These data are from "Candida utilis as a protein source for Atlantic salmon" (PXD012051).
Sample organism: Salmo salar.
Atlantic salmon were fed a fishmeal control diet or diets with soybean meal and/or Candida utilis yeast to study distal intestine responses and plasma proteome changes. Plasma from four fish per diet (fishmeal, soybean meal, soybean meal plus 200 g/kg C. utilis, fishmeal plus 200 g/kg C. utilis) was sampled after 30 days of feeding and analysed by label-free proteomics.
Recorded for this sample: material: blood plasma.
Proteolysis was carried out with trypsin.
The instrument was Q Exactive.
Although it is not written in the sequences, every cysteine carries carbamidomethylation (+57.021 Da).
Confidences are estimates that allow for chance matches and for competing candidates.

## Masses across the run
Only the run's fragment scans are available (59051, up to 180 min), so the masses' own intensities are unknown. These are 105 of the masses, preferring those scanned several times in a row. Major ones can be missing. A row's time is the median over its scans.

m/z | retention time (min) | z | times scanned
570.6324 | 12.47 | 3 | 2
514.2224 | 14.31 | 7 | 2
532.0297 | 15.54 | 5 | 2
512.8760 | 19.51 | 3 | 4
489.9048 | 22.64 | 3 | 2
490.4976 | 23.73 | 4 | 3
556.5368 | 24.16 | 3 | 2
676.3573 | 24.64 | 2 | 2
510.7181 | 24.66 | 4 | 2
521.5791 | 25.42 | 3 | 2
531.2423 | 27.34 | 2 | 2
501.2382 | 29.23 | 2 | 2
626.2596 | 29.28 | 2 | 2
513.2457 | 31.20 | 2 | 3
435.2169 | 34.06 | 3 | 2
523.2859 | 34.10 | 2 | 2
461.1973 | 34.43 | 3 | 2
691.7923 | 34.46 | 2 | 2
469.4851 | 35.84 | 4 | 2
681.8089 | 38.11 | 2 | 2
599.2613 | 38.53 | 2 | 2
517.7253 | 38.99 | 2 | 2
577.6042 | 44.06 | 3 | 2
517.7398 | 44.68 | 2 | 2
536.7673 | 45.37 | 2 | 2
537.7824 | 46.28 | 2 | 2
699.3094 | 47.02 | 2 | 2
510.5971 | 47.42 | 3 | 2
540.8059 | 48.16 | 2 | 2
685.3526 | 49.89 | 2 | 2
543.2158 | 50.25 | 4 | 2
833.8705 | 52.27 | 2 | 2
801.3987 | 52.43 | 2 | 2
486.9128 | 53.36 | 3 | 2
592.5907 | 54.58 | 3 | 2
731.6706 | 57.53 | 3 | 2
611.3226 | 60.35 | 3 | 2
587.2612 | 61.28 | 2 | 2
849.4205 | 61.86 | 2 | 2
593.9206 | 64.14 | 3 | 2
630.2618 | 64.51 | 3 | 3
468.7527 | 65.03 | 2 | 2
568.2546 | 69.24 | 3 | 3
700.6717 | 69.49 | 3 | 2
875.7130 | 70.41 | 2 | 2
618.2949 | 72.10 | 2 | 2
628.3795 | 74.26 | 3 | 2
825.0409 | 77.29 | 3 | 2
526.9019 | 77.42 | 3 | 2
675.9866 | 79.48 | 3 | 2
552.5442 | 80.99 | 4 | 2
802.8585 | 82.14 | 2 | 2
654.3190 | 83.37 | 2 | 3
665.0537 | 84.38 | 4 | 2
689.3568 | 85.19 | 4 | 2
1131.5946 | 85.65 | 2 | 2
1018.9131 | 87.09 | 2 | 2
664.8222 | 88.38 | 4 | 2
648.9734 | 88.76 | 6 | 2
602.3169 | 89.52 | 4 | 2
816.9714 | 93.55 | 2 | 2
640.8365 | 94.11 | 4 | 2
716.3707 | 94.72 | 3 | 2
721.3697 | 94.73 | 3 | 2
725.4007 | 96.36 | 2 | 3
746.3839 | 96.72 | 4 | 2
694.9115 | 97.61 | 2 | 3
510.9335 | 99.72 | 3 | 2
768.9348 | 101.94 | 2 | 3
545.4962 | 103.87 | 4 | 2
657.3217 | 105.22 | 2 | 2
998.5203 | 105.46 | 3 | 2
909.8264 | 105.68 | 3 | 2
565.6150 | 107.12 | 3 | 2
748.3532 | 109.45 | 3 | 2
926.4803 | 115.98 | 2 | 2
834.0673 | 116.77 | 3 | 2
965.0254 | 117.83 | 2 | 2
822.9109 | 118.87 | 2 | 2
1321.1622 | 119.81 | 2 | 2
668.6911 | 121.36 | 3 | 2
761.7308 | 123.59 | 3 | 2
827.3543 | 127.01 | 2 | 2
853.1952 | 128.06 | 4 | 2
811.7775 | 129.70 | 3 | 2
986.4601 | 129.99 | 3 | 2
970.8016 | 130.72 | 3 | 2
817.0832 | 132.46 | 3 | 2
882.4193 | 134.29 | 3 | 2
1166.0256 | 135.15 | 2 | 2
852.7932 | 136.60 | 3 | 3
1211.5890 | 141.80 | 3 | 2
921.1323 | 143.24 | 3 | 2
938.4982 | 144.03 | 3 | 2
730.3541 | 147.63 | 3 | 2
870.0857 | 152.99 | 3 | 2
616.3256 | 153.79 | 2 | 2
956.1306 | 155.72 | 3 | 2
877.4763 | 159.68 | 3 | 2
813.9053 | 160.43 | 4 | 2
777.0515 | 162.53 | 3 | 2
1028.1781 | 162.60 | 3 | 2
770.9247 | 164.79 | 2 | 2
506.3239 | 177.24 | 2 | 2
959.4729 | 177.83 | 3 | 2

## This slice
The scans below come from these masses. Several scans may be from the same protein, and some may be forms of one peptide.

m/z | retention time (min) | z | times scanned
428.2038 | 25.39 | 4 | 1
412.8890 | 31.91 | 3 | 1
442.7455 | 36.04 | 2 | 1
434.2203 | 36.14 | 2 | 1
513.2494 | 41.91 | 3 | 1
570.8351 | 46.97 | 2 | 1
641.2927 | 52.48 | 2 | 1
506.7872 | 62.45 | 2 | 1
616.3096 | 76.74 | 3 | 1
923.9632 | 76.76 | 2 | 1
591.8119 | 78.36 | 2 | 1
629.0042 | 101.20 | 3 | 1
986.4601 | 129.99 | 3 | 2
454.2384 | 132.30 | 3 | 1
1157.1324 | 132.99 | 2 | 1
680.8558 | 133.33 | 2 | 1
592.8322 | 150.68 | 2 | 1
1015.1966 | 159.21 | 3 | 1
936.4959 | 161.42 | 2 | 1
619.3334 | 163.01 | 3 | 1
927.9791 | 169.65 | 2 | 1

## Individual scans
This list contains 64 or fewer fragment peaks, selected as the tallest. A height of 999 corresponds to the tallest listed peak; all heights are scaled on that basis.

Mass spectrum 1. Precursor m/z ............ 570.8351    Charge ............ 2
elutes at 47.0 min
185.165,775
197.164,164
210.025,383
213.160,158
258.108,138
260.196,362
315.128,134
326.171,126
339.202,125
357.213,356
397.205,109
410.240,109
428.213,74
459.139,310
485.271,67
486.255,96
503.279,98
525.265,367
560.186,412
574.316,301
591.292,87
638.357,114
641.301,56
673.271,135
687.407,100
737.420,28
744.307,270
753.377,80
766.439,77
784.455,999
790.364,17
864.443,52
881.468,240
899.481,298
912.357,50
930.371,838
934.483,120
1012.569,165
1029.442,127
Sequence: KLDPLAQDLK
Confidence in the match: 0.99
Close rivals: none
Source protein: Apolipoprotein A-IV (APOA4, B5XCQ3)
Peaks accounted for:
- y7, 784.455
- PLAQD internal, 525.265
- y2, 260.196
- b3, 357.213
- y5, 574.316
- y8, 899.481
- b8, 881.468
- y9, 1012.569
- AQD internal, 315.128
- LDP internal, 326.171
- b3-H2O, 339.202
- PLAQ internal, 410.240
- DPLA internal, 397.205
- y6, 687.407
- y4, 503.279
- y4-NH3, 486.255
- b7, 766.439
- LAQD internal, 428.213
- y4-H2O, 485.271
- b8-NH3, 864.443

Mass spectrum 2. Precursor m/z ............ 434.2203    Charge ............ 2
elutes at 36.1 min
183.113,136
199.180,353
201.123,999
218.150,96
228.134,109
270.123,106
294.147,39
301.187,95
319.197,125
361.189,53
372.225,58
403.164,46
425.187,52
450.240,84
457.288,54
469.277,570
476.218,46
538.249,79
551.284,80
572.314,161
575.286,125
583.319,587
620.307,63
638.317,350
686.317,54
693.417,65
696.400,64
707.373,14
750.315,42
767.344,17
Sequence: DLSTMTAK with an M+1 precursor
Confidence in the match: 0.99
Close rivals: none
Source protein: Apolipoprotein A-IV (APOA4, B5XCQ3)
Peaks accounted for:
- a2, 201.123
- y6, 638.317
- y3, 319.197
- y2, 218.150
- y3-H2O, 301.187
- y4, 450.240
- y5, 551.284
- y6-H2O, 620.307

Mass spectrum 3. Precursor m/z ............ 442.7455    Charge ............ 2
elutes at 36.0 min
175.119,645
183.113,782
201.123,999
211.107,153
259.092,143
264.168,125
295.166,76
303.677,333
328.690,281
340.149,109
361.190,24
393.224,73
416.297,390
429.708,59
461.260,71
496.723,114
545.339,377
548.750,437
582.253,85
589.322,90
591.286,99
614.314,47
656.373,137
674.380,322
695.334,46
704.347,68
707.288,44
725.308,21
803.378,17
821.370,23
Sequence: [Gln->pyro-Glu]-QVEELKR
Confidence in the match: 0.95
Close rivals: none
Source protein: Apolipoprotein A-IV (APOA4, B5XCQ3)
Peaks accounted for:
- a2, 183.113
- y1, 175.119
- y3, 416.297
- y4, 545.339
- y5, 674.380
- y5-H2O++, 328.690
- b2, 211.107
- EE internal, 259.092
- y5-H2O, 656.373
- y4-H2O++, 264.168
- b3, 340.149

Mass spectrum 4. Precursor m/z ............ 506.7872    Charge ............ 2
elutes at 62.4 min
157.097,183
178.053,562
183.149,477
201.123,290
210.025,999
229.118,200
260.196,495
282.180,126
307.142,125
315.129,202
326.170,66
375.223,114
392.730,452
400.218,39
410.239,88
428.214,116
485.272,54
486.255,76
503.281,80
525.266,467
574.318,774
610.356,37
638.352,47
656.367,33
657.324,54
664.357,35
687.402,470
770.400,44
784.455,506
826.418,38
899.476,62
Compared with scan 1, this peptide measures about 128.10 Da lighter. Recurring here: scan 1's y2, y4, y5, y6, y7 and y8. Shifted by that mass: scan 1's b3 to 229.118 (b2 here), b7 to 638.352 (b6 here).
Sequence: LDPLAQDLK
Confidence in the match: 0.99
Close rivals: none
Source protein: Apolipoprotein A-IV (APOA4, B5XCQ3)
Peaks accounted for:
- y5, 574.318
- y7, 784.455
- y2, 260.196
- y6, 687.402
- PLAQD internal, 525.266
- y7++, 392.730
- a2, 201.123
- AQD internal, 315.129
- b2, 229.118
- PLA internal, 282.180
- LAQD internal, 428.214
- y3, 375.223
- PLAQ internal, 410.239
- y4, 503.281
- y4-NH3, 486.255
- b3, 326.170
- y8, 899.476
- y4-H2O, 485.272
- b6, 638.352
- a6, 610.356

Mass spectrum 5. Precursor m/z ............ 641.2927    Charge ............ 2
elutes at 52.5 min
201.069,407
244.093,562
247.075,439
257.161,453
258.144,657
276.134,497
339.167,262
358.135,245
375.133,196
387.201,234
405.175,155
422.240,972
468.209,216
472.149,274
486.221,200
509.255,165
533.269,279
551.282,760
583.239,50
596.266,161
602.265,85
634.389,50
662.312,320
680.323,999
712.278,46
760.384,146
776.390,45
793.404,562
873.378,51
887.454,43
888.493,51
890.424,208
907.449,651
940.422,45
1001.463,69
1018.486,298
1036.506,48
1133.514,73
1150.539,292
Sequence: MDQNLEEFQK
Confidence in the match: 0.99
Close rivals: none
Source protein: Apolipoprotein A-IV (APOA4, B5XCQ3)
Peaks accounted for:
- y5, 680.323
- y3, 422.240
- y4, 551.282
- y2-NH3, 258.144
- y7, 907.449
- DQ internal, 244.093
- y6, 793.404
- FQ internal, 276.134
- y2-H2O, 257.161
- b2, 247.075
- y5-H2O, 662.312
- y8-NH3, 1018.486
- y9, 1150.539
- y4-H2O, 533.269
- b4-NH3, 472.149
- DQN internal, 358.135
- y7-NH3, 890.424
- NLEE internal, 486.221
- b3, 375.133
- y8-H2O++, 509.255
- EFQ internal, 405.175
- b5, 602.265
- y9-NH3, 1133.514

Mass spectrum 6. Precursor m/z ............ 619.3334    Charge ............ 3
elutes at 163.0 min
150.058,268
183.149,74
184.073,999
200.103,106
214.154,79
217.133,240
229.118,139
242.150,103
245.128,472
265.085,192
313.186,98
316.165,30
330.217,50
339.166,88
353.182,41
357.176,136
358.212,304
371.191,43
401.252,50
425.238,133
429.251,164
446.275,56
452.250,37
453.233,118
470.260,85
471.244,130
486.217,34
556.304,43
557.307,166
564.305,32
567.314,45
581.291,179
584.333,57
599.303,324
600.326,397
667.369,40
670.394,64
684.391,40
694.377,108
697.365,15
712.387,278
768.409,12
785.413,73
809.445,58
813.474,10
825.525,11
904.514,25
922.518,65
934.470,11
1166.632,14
Sequence: QIDIEIPIPFIAQLDM
Confidence in the match: 0.99
Close rivals: none
Source protein: Apolipoprotein B-100 (LOC106571178, A0A1S3M854)
Peaks accounted for:
- b5, 599.303
- IPF internal, 358.212
- b6, 712.387
- y1, 150.058
- y2, 265.085
- b5-H2O, 581.291
- PFIAQ internal, 557.307
- PFIA internal, 429.251
- b3, 357.176
- IDIE internal, 471.244
- b4-NH3, 453.233
- b6-H2O, 694.377
- b2, 242.150
- IAQ internal, 313.186
- b3-H2O, 339.166
- b4, 470.260
- a2, 214.154
- b8, 922.518
- PFIAQL internal, 670.394
- b7, 809.445
- a6, 684.391
- b4-H2O, 452.250
- b8-H2O, 904.514
- y8, 934.470

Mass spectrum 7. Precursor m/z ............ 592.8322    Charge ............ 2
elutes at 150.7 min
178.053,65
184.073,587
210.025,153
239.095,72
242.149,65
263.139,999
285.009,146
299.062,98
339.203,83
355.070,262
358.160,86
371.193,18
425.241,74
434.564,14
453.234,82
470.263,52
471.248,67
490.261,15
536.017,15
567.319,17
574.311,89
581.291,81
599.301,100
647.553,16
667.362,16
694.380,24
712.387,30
Compared with scan 6, this peptide measures about 671.33 Da lighter. Shared peaks include scan 6's b2, b4, b5 and b6. Shifted by that mass: that scan's y8 to 263.139 (y2 here).
Sequence: QIDIEIPIPF
Confidence in the match: 0.99
Close rivals: none
Source protein: Apolipoprotein B-100 (LOC106571178, A0A1S3M854)
Peaks accounted for:
- y2, 263.139
- b5, 599.301
- DIE internal, 358.160
- b4-NH3, 453.234
- b5-H2O, 581.291
- IDIE internal, 471.248
- b2, 242.149
- b4, 470.263
- b6, 712.387
- b6-H2O, 694.380

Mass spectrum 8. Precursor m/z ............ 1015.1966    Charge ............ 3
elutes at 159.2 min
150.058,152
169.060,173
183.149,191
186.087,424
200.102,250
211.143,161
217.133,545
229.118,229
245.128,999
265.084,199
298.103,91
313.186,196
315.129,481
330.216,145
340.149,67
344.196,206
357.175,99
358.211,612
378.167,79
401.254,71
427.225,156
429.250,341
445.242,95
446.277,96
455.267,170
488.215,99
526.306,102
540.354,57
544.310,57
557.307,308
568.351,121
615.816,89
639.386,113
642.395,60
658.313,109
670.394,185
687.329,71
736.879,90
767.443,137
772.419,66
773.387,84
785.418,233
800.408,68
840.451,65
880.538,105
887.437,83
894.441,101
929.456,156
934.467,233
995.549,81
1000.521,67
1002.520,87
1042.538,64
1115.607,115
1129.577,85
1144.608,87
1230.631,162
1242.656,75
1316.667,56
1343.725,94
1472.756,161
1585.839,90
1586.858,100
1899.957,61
Against scan 6, the neutral mass is about 1187.59 Da heavier. Recurring here: scan 6's y1, y2 and y8. Moved by the same mass: scan 6's b6 to 1899.957 (b17 here).
Sequence: NAEPFVTVSDKQIDIEIPIPFIAQLDM
Confidence in the match: 0.90
Close rivals: none
Source protein: Apolipoprotein B-100 (LOC106571178, A0A1S3M854)
Peaks accounted for:
- IPF internal, 358.211
- b3, 315.129
- b2, 186.087
- PFIA internal, 429.250
- PFIAQ internal, 557.307
- y8, 934.467
- PFV internal, 344.196
- y2, 265.084
- IAQ internal, 313.186
- PFIAQL internal, 670.394
- b2-NH3, 169.060
- PIPF internal, 455.267
- y1, 150.058
- PIPFI internal, 568.351
- PIPFIA internal, 639.386
- b6, 658.313
- QID internal, 357.175
- y4-H2O, 488.215
- PFVT internal, 445.242
- b3-NH3, 298.103
- y10, 1144.608
- y3, 378.167
- b17, 1899.957
- PFVTV internal, 544.310

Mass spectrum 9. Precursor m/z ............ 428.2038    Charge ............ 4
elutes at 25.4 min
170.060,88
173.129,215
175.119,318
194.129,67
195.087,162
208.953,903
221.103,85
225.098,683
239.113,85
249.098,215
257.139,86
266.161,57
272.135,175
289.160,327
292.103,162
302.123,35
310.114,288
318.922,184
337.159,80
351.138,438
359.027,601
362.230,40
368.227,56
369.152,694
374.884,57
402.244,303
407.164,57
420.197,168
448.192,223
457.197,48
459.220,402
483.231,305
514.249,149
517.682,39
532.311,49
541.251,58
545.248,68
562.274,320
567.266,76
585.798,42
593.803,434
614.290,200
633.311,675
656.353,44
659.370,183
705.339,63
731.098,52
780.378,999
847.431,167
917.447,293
Sequence: SHSGPQAQHFACINR
Confidence in the match: 0.99
Close rivals: none
Source protein: Metalloproteinase inhibitor 2 (TIMP2, B5X8G7)
Peaks accounted for:
- y6, 780.378
- b4, 369.152
- b2, 225.098
- y5, 633.311
- b4-H2O, 351.138
- y7++, 459.220
- y2, 289.160
- y4, 562.274
- y1, 175.119
- y3, 402.244
- y7, 917.447
- b5-H2O, 448.192
- y10-NH3++, 614.290
- y2-NH3, 272.135
- AQH internal, 337.159
- y4-NH3, 545.248
- b9-NH3++, 457.197

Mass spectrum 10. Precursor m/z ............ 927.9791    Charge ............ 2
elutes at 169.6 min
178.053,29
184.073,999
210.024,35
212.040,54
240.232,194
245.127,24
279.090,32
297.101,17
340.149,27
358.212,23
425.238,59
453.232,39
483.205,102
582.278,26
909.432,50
Sequence: [Gln->pyro-Glu]-QIDIEIPIPFIAQLDM[Oxidation]
Confidence in the match: 0.60
Close rivals: another sequence or form (0.40)
Source protein: Apolipoprotein B-100 (LOC106571178, A0A1S3M854), if the peptide is right
Peaks accounted for:
- a4, 425.238
- b4, 453.232
- b3, 340.149
- b5, 582.278

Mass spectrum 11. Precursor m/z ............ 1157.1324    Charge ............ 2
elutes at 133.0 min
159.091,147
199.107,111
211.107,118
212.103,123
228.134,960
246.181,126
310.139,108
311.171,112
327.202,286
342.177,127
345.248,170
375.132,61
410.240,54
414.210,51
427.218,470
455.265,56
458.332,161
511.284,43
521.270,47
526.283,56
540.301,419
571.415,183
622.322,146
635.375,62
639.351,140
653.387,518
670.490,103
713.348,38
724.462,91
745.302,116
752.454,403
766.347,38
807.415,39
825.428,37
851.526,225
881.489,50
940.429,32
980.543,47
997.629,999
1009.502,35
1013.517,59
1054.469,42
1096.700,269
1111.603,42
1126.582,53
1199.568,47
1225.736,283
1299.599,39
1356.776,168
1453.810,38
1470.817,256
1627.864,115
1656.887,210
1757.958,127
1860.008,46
Sequence: LNVQTTWNMEVPTEVLLVVK
Confidence in the match: 0.99
Close rivals: none
Source protein: Apolipoprotein B-100 (LOC106571178, A0A1S3M854)
Peaks accounted for:
- y9, 997.629
- b2, 228.134
- PTEVLL internal, 653.387
- EVPT internal, 427.218
- PTEVL internal, 540.301
- b3, 327.202
- y11, 1225.736
- y10, 1096.700
- y13, 1470.817
- y14, 1656.887
- y5, 571.415
- y3, 345.248
- y12, 1356.776
- y4, 458.332
- imm W, 159.091
- b6-H2O, 639.351
- y15, 1757.958
- NVQ internal, 342.177
- y2, 246.181
- b2-NH3, 211.107
- PT internal, 199.107
- y6, 670.490
- NME internal, 375.132
- b4, 455.265
- b11-NH3, 1299.599
- y13-NH3, 1453.810
- b7-H2O, 825.428

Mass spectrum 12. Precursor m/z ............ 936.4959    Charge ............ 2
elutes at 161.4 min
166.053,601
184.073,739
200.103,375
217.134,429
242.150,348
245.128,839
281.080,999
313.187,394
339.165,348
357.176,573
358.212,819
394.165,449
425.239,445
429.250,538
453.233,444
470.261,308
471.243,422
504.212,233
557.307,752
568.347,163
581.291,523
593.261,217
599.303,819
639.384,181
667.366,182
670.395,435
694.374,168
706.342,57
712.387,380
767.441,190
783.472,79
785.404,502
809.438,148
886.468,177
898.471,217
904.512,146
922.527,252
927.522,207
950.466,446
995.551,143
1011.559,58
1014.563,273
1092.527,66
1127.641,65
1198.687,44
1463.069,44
Relative to scan 6, the neutral mass is about 16.00 Da heavier. Recurring here: scan 6's b2, b3, b4, b5, b6, b7 and b8. Shifted by that mass: that scan's y1 to 166.053, y2 to 281.080, y8 to 950.466.
Sequence: QIDIEIPIPFIAQLDM[Oxidation]
Confidence in the match: 0.99
Close rivals: none
Source protein: Apolipoprotein B-100 (LOC106571178, A0A1S3M854)
Peaks accounted for:
- y2, 281.080
- PF internal, 245.128
- IPF internal, 358.212
- b5, 599.303
- PFIAQ internal, 557.307
- y1, 166.053
- b3, 357.176
- PFIA internal, 429.250
- b5-H2O, 581.291
- y3, 394.165
- y8, 950.466
- b4-NH3, 453.233
- PFIAQL internal, 670.395
- PF-CO internal, 217.134
- IDIE internal, 471.243
- IAQ internal, 313.187
- b6, 712.387
- AQ internal, 200.103
- b2, 242.150
- b3-H2O, 339.165
- b4, 470.261
- b8, 922.527
- y4-H2O, 504.212
- y5, 593.261
- PIPFIA internal, 639.384
- y8-CH4SO, 886.468
- b6-H2O, 694.374
- PIPFI internal, 568.347
- b7, 809.438
- b8-H2O, 904.512
- y6, 706.342

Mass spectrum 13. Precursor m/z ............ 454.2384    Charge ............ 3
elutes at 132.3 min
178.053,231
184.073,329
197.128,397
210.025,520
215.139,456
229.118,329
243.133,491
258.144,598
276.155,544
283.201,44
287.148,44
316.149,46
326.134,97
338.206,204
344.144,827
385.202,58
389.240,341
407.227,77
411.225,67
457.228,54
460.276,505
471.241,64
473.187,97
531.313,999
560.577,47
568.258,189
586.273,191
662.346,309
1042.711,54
Sequence: EILDDLMAAIEK
Confidence in the match: 0.99
Close rivals: none
Source protein: Apolipoprotein B-100 (LOC106571178, A0A1S3M854)
Peaks accounted for:
- y5, 531.313
- LDD internal, 344.144
- y2-H2O, 258.144
- y2, 276.155
- y4, 460.276
- b2, 243.133
- a2, 215.139
- y3, 389.240
- LD internal, 229.118
- y6, 662.346
- b3-H2O, 338.206
- b5, 586.273
- b5-H2O, 568.258
- y11+++, 411.225
- b4, 471.241
- ILDD internal, 457.228

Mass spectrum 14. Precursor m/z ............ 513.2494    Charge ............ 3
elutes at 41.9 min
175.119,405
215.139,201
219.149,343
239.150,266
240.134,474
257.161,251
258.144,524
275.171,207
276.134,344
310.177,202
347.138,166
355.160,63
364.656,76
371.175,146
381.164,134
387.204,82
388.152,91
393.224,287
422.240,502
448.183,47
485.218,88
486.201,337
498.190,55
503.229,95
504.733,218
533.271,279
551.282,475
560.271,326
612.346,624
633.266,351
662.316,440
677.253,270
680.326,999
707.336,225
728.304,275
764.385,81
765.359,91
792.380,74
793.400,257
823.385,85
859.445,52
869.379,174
Compared with scan 5, this peptide measures about 256.16 Da heavier. Recurring here: that scan's y3, y4 and y5. Shifted by that mass: scan 5's b2 to 503.229 (b4 here).
Sequence: QKMDQNLEEFQK
Confidence in the match: 0.99
Close rivals: none
Source protein: Apolipoprotein A-IV (APOA4, B5XCQ3)
Peaks accounted for:
- y5, 680.326
- y2-NH3, 258.144
- y3, 422.240
- y4, 551.282
- b2-NH3, 240.134
- y5-H2O, 662.316
- FQ internal, 276.134
- b4-NH3, 486.201
- y4-H2O, 533.271
- b6-NH3, 728.304
- b2-H2O, 239.150
- b2, 257.161
- y2, 275.171
- b3-NH3, 371.175
- b4, 503.229
- b4-H2O, 485.218
- b6-NH3++, 364.656

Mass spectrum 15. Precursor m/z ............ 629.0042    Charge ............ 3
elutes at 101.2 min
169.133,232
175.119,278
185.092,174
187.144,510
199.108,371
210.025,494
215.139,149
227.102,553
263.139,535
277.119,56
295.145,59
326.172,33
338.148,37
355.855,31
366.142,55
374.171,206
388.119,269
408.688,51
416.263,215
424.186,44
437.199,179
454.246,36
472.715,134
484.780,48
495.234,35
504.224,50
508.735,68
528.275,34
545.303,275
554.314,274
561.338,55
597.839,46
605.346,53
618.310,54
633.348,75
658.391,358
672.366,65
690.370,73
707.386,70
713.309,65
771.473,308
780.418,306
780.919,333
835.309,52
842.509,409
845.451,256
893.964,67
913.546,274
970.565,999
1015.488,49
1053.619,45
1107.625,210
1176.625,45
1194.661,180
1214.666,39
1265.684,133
Sequence: VPEFFASHGAALLEQIR
Confidence in the match: 0.99
Close rivals: none
Source protein: Apolipoprotein B-100 (LOC106571178, A0A1S3M854)
Peaks accounted for:
- y9, 970.565
- PE internal, 227.102
- y7, 842.509
- PE-CO internal, 199.108
- y5, 658.391
- y14++ iso1, 780.919
- y6, 771.473
- y14++, 780.418
- y1, 175.119
- y4, 545.303
- y10++, 554.314
- y8, 913.546
- a2, 169.133
- y3, 416.263
- y10, 1107.625
- PEF internal, 374.171
- y11, 1194.661
- y12, 1265.684
- y12++, 633.348
- FF internal, 295.145
- EF internal, 277.119
- y11++, 597.839
- EFF internal, 424.186
- y4-NH3, 528.275
- b3, 326.172

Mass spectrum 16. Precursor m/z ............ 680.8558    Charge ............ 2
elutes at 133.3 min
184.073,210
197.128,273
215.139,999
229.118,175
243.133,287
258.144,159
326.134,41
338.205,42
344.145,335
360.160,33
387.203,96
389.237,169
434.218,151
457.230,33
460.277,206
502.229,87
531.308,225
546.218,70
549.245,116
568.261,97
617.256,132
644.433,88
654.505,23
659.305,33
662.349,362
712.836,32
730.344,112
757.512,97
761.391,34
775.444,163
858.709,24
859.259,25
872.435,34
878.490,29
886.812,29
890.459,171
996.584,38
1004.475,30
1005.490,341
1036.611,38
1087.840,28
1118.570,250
The same neutral mass as scan 13, in a different charge state. The peaks in common include that scan's b2, y3, y4, y5 and y6.
Sequence: EILDDLMAAIEK
Confidence in the match: 0.99
Close rivals: none
Source protein: Apolipoprotein B-100 (LOC106571178, A0A1S3M854)
Peaks accounted for:
- a2, 215.139
- y6, 662.349
- y9, 1005.490
- LDD internal, 344.145
- b2, 243.133
- y10, 1118.570
- y5, 531.308
- y4, 460.277
- LD internal, 229.118
- y8, 890.459
- y3, 389.237
- y7, 775.444
- y2-H2O, 258.144
- b5-H2O, 568.261
- LMAA internal, 387.203
- b3-H2O, 338.205
- y8-H2O, 872.435
- ILDD internal, 457.230

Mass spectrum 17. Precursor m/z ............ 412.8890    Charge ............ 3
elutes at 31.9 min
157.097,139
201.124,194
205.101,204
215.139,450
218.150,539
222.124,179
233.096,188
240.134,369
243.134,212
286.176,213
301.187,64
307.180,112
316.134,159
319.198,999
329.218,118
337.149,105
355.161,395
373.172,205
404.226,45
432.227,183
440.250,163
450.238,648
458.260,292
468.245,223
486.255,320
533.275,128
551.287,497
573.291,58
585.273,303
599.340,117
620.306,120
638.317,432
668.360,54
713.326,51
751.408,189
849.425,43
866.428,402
Sequence: LEKDLSTMTAK
Confidence in the match: 0.99
Close rivals: none
Source protein: Apolipoprotein A-IV (APOA4, B5XCQ3)
Peaks accounted for:
- y3, 319.198
- y4, 450.238
- y2, 218.150
- y5, 551.287
- a2, 215.139
- y6, 638.317
- y8, 866.428
- EKD-H2O internal, 355.161
- b4, 486.255
- a4, 458.260
- b4-H2O, 468.245
- b2, 243.134
- EKD internal, 373.172
- TM-CO internal, 205.101
- y2-NH3, 201.124
- y7, 751.408
- TM internal, 233.096
- y4-H2O, 432.227
- y5-H2O, 533.275
- y6-H2O, 620.306
- b5, 599.340
- y3-H2O, 301.187
- b6-H2O, 668.360

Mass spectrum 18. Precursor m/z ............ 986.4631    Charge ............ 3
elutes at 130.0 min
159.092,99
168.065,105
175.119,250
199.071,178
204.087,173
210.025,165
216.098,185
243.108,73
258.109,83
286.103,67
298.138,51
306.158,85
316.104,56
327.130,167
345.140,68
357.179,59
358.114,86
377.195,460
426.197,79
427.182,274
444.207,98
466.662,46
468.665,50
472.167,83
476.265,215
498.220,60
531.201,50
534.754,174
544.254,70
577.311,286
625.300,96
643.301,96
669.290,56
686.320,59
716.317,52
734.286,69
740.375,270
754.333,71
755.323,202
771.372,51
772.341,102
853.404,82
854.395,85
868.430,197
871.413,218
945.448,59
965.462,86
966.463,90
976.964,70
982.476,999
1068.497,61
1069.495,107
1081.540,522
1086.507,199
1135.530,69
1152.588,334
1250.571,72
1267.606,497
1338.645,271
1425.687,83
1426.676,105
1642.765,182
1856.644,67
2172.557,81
Sequence: QSEVAQEVNTMVSESADAVNQYTVAMR
Confidence in the match: 0.99
Close rivals: none
Source protein: Apolipoprotein A-IV (APOA4, B5XCQ3)
Peaks accounted for:
- y8, 982.476
- y9, 1081.540
- y11, 1267.606
- y3, 377.195
- y10, 1152.588
- y5, 577.311
- b4-NH3, 427.182
- y12, 1338.645
- y6, 740.375
- y1, 175.119
- b8, 871.413
- y4, 476.265
- b7-NH3, 755.323
- b10, 1086.507
- y7, 868.430
- b2, 216.098
- b2-NH3, 199.071
- b3-H2O, 327.130
- b7, 772.341
- b4, 444.207
- b6, 643.301
- b6-H2O, 625.300
- b8-NH3, 854.395
- y2, 306.158
- y13, 1425.687
- QE internal, 258.109
- b8-H2O, 853.404
- b4-H2O, 426.197
- NQ internal, 243.108
- y11-NH3, 1250.571
- b7-H2O, 754.333
- b3, 345.140
- b10-H2O, 1068.497
- b5-NH3, 498.220
- QEV internal, 357.179

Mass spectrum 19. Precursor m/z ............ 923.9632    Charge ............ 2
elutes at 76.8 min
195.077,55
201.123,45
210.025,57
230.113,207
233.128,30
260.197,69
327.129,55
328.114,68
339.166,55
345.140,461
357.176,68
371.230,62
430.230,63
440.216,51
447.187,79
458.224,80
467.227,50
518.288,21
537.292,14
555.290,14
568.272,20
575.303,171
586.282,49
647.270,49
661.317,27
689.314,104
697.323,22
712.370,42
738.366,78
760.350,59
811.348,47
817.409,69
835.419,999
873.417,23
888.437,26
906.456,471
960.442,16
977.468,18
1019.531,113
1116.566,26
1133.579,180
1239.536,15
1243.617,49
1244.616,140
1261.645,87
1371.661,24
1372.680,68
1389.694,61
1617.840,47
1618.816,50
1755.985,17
Sequence: TQDLQQNLAPYGEELK
Confidence in the match: 0.99
Close rivals: none
Source protein: Apolipoprotein A-IV (APOA4, B5XCQ3)
Peaks accounted for:
- y7, 835.419
- y8, 906.456
- b3, 345.140
- b2, 230.113
- y10, 1133.579
- y5, 575.303
- y11-NH3, 1244.616
- y9, 1019.531
- PYGEEL internal, 689.314
- y11, 1261.645
- b4, 458.224
- PYGE internal, 447.187
- y6, 738.366
- y7-H2O, 817.409
- y2, 260.197
- QDL internal, 357.176
- y12-NH3, 1372.680
- b3-NH3, 328.114
- a4, 430.230
- y3-H2O, 371.230
- y12, 1389.694
- b3-H2O, 327.129
- b4-H2O, 440.216
- b5, 586.282
- y8-H2O, 888.437
- y10-NH3, 1116.566
- b5-H2O, 568.272

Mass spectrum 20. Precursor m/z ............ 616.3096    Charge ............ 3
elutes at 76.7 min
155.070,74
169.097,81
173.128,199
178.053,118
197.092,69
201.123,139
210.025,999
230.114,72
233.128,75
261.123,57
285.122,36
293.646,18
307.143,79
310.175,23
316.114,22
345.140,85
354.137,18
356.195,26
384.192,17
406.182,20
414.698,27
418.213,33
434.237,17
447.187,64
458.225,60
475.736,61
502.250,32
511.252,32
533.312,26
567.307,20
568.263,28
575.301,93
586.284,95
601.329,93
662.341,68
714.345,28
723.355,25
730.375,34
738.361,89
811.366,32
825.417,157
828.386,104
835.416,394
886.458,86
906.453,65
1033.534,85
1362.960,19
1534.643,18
Same neutral mass as scan 19, in a different charge state and at about the same time. Recurring here: that scan's b2, b3, b4, b5, y5, y6, y7 and y8.
Sequence: TQDLQQNLAPYGEELK
Confidence in the match: 0.99
Close rivals: none
Source protein: Apolipoprotein A-IV (APOA4, B5XCQ3)
Peaks accounted for:
- y7, 835.416
- b7, 828.386
- b5, 586.284
- y5, 575.301
- y6, 738.361
- b3, 345.140
- b2, 230.114
- y8, 906.453
- PYGE internal, 447.187
- b4, 458.225
- y7++, 418.213
- b7-NH3, 811.366
- b6, 714.345
- b5-H2O, 568.263
- QNL internal, 356.195
- GEE internal, 316.114

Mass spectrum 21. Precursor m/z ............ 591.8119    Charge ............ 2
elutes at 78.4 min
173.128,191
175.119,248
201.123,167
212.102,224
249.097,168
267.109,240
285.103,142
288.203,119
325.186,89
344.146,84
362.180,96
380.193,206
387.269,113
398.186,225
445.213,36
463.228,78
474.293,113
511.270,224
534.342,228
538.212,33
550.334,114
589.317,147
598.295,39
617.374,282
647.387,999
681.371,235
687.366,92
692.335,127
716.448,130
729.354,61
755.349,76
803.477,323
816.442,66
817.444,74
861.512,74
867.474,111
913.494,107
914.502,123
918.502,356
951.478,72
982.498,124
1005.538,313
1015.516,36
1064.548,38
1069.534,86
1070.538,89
Sequence: LSDSVM[Oxidation]FVLR
Confidence in the match: 0.99
Close rivals: none
Source protein: Apolipoprotein B-100 (LOC106571178, A0A1S3M854)
Peaks accounted for:
- y8-CH4SO, 918.502
- y7-CH4SO, 803.477
- y9-CH4SO, 1005.538
- y5-CH4SO, 617.374
- y1, 175.119
- y5, 681.371
- y4, 534.342
- a2, 173.128
- b2, 201.123
- y6-CH4SO, 716.448
- y8, 982.498
- y2, 288.203
- y3, 387.269
- y7, 867.474
- y9 iso1, 1070.538
- y9, 1069.534

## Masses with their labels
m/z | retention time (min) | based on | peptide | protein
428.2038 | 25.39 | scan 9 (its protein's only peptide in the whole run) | SHSGPQAQHFACINR | TIMP2 (rests on one peptide)
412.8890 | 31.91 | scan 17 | LEKDLSTMTAK | APOA4
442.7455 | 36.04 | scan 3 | [Gln->pyro-Glu]-QVEELKR | APOA4
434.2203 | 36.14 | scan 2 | DLSTMTAK with an M+1 precursor | APOA4
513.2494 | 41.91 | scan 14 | QKMDQNLEEFQK | APOA4
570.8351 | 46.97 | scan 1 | KLDPLAQDLK | APOA4
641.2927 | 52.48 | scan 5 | MDQNLEEFQK | APOA4
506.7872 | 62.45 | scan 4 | LDPLAQDLK | APOA4
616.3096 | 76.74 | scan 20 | TQDLQQNLAPYGEELK | APOA4
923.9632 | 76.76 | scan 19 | TQDLQQNLAPYGEELK | APOA4
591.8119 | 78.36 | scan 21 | LSDSVM[Oxidation]FVLR | Apolipoprotein B-100 (A0A1S3M854)
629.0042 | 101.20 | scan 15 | VPEFFASHGAALLEQIR | Apolipoprotein B-100 (A0A1S3M854)
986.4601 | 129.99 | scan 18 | QSEVAQEVNTMVSESADAVNQYTVAMR | APOA4
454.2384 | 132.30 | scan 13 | EILDDLMAAIEK | Apolipoprotein B-100 (A0A1S3M854)
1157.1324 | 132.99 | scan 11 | LNVQTTWNMEVPTEVLLVVK | Apolipoprotein B-100 (A0A1S3M854)
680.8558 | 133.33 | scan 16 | EILDDLMAAIEK | Apolipoprotein B-100 (A0A1S3M854)
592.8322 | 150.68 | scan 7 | QIDIEIPIPF | Apolipoprotein B-100 (A0A1S3M854)
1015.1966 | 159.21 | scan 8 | NAEPFVTVSDKQIDIEIPIPFIAQLDM | Apolipoprotein B-100 (A0A1S3M854)
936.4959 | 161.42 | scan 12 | QIDIEIPIPFIAQLDM[Oxidation] | Apolipoprotein B-100 (A0A1S3M854)
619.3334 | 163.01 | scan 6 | QIDIEIPIPFIAQLDM | Apolipoprotein B-100 (A0A1S3M854)
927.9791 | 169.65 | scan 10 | [Gln->pyro-Glu]-QIDIEIPIPFIAQLDM[Oxidation] (uncertain) | Apolipoprotein B-100 (A0A1S3M854), if the peptide is right

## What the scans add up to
- Scans 1, 2, 3, 4, 5, 14, 17, 18, 19 and 20: 9 peptides of Apolipoprotein A-IV (APOA4, B5XCQ3). These scans cover residues 56-82, 107-117, 132-138, 187-198 and 215-240 of its 255 residues.
- Scans 6, 7, 8, 11, 12, 13, 15, 16 and 21: 7 peptides of Apolipoprotein B-100 (LOC106571178, A0A1S3M854). These scans cover residues 2972-2991, 3051-3060, 3115-3131, 3148-3159 and 3287-3313 of its 3313 residues. Scan 10 may belong here too.